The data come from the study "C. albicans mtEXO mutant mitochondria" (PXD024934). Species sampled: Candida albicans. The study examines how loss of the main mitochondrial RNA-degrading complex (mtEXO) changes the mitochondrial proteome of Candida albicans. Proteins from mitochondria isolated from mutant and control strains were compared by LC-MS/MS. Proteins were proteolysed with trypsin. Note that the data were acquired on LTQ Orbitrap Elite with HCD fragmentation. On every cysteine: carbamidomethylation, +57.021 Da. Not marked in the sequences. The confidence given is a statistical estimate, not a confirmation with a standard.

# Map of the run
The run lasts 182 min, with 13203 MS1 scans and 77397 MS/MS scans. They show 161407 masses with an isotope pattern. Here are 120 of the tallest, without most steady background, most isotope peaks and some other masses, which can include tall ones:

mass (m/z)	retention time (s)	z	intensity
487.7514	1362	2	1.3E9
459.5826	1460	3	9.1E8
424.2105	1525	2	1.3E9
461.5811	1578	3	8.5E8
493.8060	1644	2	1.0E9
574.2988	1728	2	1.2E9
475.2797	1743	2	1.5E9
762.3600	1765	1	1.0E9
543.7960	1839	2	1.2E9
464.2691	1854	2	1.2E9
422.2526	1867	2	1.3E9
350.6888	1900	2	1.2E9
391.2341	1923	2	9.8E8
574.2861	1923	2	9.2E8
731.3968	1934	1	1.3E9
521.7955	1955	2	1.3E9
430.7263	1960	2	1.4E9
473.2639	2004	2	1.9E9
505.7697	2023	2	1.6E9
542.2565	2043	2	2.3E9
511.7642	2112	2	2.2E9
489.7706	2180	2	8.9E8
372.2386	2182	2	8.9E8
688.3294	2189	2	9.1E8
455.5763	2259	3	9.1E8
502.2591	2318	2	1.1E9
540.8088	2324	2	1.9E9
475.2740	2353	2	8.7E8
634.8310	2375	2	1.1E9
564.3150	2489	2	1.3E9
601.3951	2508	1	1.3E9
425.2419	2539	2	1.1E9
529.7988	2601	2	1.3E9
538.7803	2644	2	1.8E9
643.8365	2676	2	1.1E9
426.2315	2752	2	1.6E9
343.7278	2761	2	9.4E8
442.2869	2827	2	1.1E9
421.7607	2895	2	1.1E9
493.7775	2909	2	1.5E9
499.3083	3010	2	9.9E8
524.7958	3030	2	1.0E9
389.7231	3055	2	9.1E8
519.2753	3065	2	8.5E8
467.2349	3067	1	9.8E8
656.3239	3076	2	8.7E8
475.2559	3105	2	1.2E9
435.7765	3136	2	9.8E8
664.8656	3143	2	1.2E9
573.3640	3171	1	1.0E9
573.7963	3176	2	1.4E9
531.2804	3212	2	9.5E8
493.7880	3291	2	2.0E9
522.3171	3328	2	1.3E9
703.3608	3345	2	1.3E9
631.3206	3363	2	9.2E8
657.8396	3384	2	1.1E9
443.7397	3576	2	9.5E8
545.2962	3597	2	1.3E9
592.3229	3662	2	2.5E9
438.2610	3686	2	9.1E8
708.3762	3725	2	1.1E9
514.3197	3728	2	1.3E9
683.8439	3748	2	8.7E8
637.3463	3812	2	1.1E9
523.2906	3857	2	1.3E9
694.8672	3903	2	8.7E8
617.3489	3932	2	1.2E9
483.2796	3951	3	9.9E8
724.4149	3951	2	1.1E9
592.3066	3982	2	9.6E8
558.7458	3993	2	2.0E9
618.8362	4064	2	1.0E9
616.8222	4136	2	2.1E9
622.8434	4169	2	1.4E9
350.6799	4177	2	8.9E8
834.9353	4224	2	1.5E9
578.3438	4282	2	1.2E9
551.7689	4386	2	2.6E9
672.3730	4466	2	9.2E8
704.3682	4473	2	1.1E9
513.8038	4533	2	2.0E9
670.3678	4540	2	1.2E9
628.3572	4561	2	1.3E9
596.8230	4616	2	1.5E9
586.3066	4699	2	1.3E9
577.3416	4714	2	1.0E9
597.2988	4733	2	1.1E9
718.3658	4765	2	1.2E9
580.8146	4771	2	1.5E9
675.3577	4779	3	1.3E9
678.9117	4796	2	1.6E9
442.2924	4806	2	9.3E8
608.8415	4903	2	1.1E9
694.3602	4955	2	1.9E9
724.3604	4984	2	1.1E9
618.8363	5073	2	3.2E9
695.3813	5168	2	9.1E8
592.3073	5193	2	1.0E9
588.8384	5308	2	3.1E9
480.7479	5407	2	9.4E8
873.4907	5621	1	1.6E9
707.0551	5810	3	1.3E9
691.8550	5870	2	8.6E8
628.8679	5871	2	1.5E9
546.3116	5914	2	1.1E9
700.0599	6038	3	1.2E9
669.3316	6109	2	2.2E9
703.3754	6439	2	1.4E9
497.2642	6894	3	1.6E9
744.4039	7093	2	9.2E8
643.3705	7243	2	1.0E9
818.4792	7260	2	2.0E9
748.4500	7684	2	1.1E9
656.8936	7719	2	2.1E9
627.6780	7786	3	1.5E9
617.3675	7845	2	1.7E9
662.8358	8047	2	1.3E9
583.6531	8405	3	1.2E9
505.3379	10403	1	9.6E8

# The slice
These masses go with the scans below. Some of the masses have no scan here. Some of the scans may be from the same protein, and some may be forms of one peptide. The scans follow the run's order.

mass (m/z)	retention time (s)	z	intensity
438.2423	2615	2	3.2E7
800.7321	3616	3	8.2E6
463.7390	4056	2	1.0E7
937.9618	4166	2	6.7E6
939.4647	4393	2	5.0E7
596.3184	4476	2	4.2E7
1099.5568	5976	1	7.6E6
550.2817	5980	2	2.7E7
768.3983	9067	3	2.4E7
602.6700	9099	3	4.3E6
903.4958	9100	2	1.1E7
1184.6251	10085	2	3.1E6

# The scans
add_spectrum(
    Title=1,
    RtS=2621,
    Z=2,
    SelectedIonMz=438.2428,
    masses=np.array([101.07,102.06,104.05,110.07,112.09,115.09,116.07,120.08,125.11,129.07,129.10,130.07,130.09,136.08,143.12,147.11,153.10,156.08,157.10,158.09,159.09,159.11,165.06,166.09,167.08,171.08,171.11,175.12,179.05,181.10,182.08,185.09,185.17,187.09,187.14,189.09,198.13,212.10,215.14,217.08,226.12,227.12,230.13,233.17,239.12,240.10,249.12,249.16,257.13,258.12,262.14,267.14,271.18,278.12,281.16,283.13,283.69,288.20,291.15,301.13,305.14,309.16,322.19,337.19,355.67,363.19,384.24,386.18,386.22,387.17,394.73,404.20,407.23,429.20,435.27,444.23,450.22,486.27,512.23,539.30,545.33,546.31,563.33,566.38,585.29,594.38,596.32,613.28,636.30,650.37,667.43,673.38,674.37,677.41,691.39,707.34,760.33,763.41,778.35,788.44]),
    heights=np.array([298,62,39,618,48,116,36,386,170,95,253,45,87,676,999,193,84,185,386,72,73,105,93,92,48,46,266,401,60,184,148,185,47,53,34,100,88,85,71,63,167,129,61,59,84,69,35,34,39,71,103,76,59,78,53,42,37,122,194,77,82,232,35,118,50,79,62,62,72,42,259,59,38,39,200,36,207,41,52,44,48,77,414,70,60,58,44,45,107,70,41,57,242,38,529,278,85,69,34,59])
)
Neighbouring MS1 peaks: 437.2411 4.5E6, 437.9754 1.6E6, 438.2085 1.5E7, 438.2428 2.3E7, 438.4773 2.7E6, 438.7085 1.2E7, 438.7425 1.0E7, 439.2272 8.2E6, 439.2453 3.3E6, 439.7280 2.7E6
Peptide matches:
- SPQQFLR	0.99
Source protein: Vacuolar transporter chaperone (VTC3, A0A1D8PSJ6)
Labelled peaks:
imm(Q)	101.07
imm(R-NH3)	112.09
imm(F)	120.08
a2	157.10
y1-NH3	158.09
b2-H2O	167.08
y1	175.12
b2	185.09
y2-NH3	271.18
y2	288.20
y6-NH3(2+)	386.22
y6(2+)	394.73
int QQF	404.20
y3	435.27
y4-H2O	545.33
y4-NH3	546.31
y4	563.33
y5-NH3	674.37
y5	691.39
y6	788.44

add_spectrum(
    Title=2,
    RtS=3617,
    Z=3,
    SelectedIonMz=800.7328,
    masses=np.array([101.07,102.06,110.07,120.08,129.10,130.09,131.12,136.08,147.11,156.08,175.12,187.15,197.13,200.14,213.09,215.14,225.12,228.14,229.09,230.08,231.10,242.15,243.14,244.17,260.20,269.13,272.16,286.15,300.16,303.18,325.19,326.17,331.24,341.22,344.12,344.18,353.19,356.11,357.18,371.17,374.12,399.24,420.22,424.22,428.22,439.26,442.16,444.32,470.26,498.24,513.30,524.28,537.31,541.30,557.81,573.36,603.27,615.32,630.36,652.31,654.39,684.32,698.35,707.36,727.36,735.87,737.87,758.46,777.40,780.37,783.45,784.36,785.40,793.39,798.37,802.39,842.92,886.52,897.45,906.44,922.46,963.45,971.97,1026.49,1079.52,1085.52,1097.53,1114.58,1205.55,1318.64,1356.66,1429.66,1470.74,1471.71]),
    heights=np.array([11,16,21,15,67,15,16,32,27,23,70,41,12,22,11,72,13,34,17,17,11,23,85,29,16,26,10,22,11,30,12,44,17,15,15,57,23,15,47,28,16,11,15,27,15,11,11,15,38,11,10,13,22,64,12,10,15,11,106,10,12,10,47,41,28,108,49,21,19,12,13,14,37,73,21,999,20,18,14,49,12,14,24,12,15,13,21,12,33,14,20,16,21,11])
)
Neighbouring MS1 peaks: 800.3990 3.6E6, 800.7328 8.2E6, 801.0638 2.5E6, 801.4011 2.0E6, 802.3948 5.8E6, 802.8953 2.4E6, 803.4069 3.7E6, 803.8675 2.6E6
Peptide matches:
- IETIEEDVGPSDNNGAKPLSSAR at M+1	0.99
Source protein: Vacuolar transporter chaperone (VTC3, A0A1D8PSJ6)
Labelled peaks:
imm(E)	102.06
y1	175.12
a2	215.14
b2-H2O	225.12
b2	243.14
b3-H2O	326.17
int DNN	344.12
b3	344.18
int EED-H2O	356.11
int EED	374.12
y4	420.22
b4-H2O	439.26
y11(2+)	557.81
y12(2+)	615.32
y6	630.36
y14-H2O(2+)	698.35
y14(2+)	707.36
y15-NH3(2+)	727.36
y15(2+)	735.87
y7	758.46
y16(2+)	785.40
y17(2+)	842.92
y9	886.52
y19-NH3(2+)	963.45
y19(2+)	971.97
y15	1470.74

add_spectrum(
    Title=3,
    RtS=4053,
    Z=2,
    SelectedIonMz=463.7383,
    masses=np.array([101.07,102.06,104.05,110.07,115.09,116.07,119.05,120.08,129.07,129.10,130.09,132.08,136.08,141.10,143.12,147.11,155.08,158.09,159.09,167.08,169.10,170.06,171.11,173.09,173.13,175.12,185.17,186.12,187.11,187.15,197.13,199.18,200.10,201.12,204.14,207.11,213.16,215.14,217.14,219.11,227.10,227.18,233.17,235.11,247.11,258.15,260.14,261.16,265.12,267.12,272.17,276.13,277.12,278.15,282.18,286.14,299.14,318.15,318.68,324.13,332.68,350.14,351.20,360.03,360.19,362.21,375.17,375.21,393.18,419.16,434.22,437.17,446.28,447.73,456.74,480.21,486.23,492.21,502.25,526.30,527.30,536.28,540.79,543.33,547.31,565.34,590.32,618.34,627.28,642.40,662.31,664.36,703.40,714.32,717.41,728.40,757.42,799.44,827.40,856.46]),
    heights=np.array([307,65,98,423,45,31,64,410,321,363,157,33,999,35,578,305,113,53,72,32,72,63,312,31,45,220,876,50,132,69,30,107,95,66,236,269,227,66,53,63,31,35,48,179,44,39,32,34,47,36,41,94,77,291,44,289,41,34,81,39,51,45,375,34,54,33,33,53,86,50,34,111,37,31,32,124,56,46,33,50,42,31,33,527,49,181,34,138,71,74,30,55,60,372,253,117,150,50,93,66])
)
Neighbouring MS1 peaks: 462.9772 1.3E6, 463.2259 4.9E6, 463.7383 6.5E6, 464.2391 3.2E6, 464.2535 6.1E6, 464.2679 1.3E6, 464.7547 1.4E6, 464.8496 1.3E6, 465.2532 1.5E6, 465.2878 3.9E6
Peptide matches:
- VLSFSDMK	0.99
Source protein: Sphingoid long-chain base transporter RSB1 (RTA3, A0A1D8PHN5)
Labelled peaks:
imm(M)	104.05
imm(F)	120.08
y1-H2O	129.10
y1-NH3	130.09
y1	147.11
a2	185.17
b2	213.16
y2-H2O	260.14
y2	278.15
b3-H2O	282.18
int FSD	350.14
y3	393.18
int SFSD	437.17
y4	480.21
y5	627.28
y6	714.32
y7	827.40
Probably mixed in: AGAYTIFGK [z=2] - b2 129.07, b3 200.10, y2 204.14, y3 351.20, y5 565.34, y6 728.40, y7 799.44, y8 856.46

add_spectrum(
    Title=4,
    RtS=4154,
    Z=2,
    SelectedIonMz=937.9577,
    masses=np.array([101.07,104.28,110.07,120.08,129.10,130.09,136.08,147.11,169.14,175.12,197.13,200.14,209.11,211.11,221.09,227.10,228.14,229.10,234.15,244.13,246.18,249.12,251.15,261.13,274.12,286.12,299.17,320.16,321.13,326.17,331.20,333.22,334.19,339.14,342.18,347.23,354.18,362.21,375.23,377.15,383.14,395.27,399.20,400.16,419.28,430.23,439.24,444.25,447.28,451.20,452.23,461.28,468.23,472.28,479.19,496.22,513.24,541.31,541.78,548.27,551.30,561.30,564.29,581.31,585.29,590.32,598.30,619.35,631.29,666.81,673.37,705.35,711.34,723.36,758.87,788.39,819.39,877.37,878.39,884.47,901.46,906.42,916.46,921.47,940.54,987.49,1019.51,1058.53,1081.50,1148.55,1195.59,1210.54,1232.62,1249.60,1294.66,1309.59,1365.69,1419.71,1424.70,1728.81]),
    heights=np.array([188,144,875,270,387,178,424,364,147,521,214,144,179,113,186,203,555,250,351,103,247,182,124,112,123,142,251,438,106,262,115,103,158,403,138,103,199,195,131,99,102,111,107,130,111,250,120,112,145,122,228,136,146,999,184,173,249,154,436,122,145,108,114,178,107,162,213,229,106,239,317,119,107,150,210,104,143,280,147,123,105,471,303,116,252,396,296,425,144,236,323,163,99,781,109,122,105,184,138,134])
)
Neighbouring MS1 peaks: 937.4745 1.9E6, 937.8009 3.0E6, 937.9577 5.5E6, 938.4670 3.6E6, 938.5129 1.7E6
Peptide matches:
- INNNGITELSNDENLSK	0.90
Source protein: Vacuolar transporter chaperone (VTC3, A0A1D8PSJ6)
Labelled peaks:
y1-H2O	129.10
y1-NH3	130.09
y1	147.11
a2	200.14
b2-NH3	211.11
b2	228.14
y2	234.15
int NNG	286.12
b3	342.18
y3	347.23
int NNGI	399.20
int NNNG	400.16
y4-NH3	444.25
y4	461.28
b5-NH3	496.22
b5	513.24
y5	590.32
y6	705.35
y14-NH3(2+)	758.87
y7	819.39
y8	906.42
y9	1019.51
y10	1148.55
y11	1249.60
y13	1419.71
b16	1728.81

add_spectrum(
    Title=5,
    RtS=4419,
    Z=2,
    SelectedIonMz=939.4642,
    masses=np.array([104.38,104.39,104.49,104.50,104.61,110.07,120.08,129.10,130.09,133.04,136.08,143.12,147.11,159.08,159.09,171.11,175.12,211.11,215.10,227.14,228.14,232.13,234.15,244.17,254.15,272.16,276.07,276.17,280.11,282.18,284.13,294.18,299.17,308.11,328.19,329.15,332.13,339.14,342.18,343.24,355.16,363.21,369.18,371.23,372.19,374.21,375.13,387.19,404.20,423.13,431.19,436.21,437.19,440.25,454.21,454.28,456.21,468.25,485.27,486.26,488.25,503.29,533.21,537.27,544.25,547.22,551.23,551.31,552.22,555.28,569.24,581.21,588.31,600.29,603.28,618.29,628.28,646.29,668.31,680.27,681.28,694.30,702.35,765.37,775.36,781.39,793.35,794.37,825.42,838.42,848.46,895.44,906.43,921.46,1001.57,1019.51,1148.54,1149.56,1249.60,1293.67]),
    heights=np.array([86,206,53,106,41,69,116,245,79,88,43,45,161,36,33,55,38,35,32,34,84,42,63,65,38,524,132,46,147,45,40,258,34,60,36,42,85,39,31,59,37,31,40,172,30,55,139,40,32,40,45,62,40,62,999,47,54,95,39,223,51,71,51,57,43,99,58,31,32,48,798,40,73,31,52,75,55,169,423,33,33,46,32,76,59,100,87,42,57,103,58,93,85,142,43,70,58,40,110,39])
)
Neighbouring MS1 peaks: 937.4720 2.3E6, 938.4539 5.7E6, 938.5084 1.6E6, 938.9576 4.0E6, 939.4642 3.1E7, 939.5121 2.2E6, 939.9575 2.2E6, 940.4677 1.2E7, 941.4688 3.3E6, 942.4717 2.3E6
Peptide matches:
- INNNGITELSNDENLSK at M+3	0.80
- INNN[+0.9840]GITELSNDENLSK at M+2	0.10
A deamidated peptide is hard to tell from a heavier isotope of the unmodified one.
Source protein: Vacuolar transporter chaperone (VTC3, A0A1D8PSJ6)
Labelled peaks under the best match:
y1-H2O	129.10
y1-NH3	130.09
y1	147.11
b2-NH3	211.11
b2	228.14
y2	234.15
b3	342.18
b8-H2O	838.42
y8	906.43
y9	1019.51
y10	1148.54
y11	1249.60

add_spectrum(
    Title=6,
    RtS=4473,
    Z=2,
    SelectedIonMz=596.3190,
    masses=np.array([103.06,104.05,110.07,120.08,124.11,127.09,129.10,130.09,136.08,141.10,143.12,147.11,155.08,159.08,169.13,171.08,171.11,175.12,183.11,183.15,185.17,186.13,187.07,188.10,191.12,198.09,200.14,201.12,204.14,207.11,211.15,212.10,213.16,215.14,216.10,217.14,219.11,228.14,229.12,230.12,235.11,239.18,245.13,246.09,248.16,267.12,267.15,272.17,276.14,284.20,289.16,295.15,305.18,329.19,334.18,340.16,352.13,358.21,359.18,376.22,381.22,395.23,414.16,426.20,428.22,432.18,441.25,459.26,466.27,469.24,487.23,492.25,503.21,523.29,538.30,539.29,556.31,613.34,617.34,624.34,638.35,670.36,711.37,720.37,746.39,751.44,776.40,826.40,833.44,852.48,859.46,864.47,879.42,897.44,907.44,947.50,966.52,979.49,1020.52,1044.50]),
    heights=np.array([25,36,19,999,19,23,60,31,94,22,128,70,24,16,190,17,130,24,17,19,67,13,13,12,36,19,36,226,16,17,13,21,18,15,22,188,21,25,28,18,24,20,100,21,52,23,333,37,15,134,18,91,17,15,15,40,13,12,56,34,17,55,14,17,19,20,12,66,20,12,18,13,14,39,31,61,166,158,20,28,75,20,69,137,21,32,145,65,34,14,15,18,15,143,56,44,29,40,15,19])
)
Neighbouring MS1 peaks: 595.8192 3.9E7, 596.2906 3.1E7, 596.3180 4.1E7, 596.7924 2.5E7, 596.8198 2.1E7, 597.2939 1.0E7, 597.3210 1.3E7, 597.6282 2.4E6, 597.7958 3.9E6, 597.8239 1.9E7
Peptide matches:
- GILMYGPPGTGK at M+1	0.90
- IMNLPNQFSK	0.05
Another sequence also explains some of the peaks.
Labelled peaks under the best match:
imm(M)	104.05
y1-H2O	129.10
y1-NH3	130.09
imm(Y)	136.08
a2	143.12
y1	147.11
b2	171.11
y2-H2O	186.13
int GTG-H2O	198.09
y2	204.14
int GTG	216.10
b3	284.20
y3	305.18
int MYG	352.13
y5-H2O	441.25
y5	459.26
y6-H2O	538.30
y6-NH3	539.29
y6	556.31
y7	613.34
y8	776.40
y9	907.44
y10	1020.52
Probably mixed in: FFADSTGAFTK [z=2] - y2 248.16, b2 295.15, y3 395.23, y4 466.27, y5 523.29, y6 624.34, y7 711.37, y8 826.40, y9 897.44, y10 1044.50

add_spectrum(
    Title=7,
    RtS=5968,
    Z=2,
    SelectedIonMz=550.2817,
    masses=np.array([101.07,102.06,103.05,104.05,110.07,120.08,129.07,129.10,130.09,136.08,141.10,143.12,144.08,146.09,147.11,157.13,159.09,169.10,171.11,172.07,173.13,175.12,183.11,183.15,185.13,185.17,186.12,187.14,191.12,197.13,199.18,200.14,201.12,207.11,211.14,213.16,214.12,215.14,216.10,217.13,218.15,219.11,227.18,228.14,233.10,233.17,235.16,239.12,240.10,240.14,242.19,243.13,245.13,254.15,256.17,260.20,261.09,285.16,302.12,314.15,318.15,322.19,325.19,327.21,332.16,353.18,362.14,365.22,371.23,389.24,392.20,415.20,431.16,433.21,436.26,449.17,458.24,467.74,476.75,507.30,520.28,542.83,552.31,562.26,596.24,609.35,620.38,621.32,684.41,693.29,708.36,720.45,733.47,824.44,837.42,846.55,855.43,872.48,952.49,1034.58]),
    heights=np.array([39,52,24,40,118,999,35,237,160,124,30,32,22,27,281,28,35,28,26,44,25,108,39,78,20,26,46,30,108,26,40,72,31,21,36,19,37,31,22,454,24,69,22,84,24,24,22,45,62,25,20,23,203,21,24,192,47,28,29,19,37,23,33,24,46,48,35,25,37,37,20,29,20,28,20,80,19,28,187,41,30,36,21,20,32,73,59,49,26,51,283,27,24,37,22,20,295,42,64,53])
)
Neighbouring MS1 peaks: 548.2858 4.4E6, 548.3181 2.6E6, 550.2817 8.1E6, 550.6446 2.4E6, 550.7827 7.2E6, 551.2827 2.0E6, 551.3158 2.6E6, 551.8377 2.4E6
Peptide matches:
- FPFSTMEIK	0.99
Source protein: Vacuolar transporter chaperone (VTC3, A0A1D8PSJ6)
Labelled peaks:
imm(E)	102.06
imm(M)	104.05
imm(F)	120.08
y1-H2O	129.10
y1-NH3	130.09
y1	147.11
int EI-CO	215.14
a2	217.13
int TM	233.10
y2-H2O	242.19
int EI	243.13
b2	245.13
y2	260.20
int ME	261.09
int PFS-H2O	314.15
int PFS	332.16
int TME	362.14
y3-H2O	371.23
y3	389.24
b3	392.20
int PFST	433.21
int STME	449.17
y8-H2O(2+)	467.74
y8(2+)	476.75
y4	520.28
int PFSTME	693.29
y6	708.36
y7-H2O	837.42
y7	855.43
y8	952.49

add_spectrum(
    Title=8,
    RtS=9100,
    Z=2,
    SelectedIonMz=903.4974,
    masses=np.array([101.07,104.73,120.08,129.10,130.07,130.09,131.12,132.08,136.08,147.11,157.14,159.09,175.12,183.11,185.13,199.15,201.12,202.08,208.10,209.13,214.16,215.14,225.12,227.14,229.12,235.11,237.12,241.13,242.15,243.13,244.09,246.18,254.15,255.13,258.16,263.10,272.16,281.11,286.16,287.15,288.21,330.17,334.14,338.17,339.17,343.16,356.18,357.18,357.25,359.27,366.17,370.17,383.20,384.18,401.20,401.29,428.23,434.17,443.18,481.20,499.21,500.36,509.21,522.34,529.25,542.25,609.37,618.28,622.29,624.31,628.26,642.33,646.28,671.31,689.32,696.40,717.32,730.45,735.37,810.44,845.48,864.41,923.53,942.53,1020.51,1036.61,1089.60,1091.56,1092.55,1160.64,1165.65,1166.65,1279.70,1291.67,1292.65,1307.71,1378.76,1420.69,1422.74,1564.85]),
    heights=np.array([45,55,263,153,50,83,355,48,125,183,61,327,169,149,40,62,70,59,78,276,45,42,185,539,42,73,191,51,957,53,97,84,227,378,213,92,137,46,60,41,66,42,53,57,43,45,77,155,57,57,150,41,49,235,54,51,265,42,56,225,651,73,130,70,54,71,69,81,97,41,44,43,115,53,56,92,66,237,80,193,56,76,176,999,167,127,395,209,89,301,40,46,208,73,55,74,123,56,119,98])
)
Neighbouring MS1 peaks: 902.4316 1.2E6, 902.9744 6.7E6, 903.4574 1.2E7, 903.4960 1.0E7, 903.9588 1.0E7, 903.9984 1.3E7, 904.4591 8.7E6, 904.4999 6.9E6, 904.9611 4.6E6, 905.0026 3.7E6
Peptide matches:
- LQWVNELINSSYLVK	0.99
Source protein: Vacuolar transporter chaperone (VTC3, A0A1D8PSJ6)
Labelled peaks:
imm(Q)	101.07
y1-H2O	129.10
y1-NH3	130.09
imm(Y)	136.08
y1	147.11
imm(W)	159.09
a2	214.16
b2-NH3	225.12
b2	242.15
y2	246.18
int NEL-H2O	339.17
int VNE	343.16
int NEL	357.18
y3	359.27
b3	428.23
y4	522.34
int WVNE	529.25
y5	609.37
b5-NH3	624.31
y6	696.40
y7	810.44
y8	923.53
y9	1036.61
y10	1165.65
y10 13C	1166.65
y11	1279.70
y12	1378.76
y13	1564.85

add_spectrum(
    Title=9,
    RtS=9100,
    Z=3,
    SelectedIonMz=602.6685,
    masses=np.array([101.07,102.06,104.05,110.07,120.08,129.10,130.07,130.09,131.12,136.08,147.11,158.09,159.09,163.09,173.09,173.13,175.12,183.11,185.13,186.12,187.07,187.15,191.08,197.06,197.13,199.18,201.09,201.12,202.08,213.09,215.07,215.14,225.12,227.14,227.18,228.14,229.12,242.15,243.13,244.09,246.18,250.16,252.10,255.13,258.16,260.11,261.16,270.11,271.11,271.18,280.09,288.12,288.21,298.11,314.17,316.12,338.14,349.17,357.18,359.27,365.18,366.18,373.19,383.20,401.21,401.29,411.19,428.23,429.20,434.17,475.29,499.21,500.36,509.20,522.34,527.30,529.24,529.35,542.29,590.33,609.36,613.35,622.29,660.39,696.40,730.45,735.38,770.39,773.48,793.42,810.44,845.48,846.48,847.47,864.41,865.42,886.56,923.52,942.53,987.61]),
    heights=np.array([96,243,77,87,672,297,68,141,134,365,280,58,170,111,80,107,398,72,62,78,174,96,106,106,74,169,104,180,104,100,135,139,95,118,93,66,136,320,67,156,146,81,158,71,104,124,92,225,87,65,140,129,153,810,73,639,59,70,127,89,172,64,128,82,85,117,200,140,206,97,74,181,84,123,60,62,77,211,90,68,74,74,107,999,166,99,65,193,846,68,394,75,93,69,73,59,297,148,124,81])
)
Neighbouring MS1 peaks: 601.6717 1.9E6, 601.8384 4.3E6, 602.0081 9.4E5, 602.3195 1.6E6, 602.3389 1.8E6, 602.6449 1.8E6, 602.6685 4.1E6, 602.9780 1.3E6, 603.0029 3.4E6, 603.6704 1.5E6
The same neutral mass as scan 8, at another charge and at about the same time. Recurring here: that scan's y1, y2, y3, y4, y5, y6, y7 and y8.
Peptide matches:
- LQWVNELINSSYLVK	0.99
Source protein: Vacuolar transporter chaperone (VTC3, A0A1D8PSJ6)
Labelled peaks:
imm(Q)	101.07
imm(E)	102.06
y1-H2O	129.10
y1-NH3	130.09
imm(Y)	136.08
y1	147.11
imm(W)	159.09
b2-NH3	225.12
b2	242.15
y2	246.18
y3	359.27
b3	428.23
y4	522.34
b4	527.30
y5	609.36
y6	696.40
b6	770.39
y7	810.44
y8	923.52

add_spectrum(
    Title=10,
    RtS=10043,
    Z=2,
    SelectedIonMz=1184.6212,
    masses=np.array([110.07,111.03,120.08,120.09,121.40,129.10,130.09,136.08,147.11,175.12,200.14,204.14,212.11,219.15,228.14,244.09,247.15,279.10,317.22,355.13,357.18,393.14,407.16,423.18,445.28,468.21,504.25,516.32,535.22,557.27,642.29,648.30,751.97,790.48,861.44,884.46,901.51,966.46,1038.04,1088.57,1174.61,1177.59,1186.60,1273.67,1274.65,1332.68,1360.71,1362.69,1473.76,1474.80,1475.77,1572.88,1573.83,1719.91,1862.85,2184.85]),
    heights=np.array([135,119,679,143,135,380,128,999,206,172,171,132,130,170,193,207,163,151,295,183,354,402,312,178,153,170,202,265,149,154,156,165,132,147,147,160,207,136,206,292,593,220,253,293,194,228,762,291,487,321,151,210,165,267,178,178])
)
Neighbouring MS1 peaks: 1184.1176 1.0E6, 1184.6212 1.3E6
Peptide matches: no peptide assigned

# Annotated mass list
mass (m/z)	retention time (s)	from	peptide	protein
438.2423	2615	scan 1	SPQQFLR	VTC3
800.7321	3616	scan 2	IETIEEDVGPSDNNGAKPLSSAR at M+1	VTC3
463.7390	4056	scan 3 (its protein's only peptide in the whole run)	VLSFSDMK	RTA3 (rests on one peptide)
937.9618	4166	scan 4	INNNGITELSNDENLSK	VTC3
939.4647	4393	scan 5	INNNGITELSNDENLSK at M+3 (uncertain)	VTC3
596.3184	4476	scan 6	GILMYGPPGTGK at M+1	-
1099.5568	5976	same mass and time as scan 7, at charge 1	FPFSTMEIK	VTC3
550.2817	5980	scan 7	FPFSTMEIK	VTC3
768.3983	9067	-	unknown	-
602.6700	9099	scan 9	LQWVNELINSSYLVK	VTC3
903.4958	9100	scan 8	LQWVNELINSSYLVK	VTC3
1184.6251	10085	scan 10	unknown	-

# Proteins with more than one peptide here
- Scans 1, 2, 4, 5, 7, 8 and 9: 5 peptides of Vacuolar transporter chaperone (VTC3, A0A1D8PSJ6). These scans cover residues 407-413, 420-428, 440-454, 501-517 and 556-578 of its 784 residues.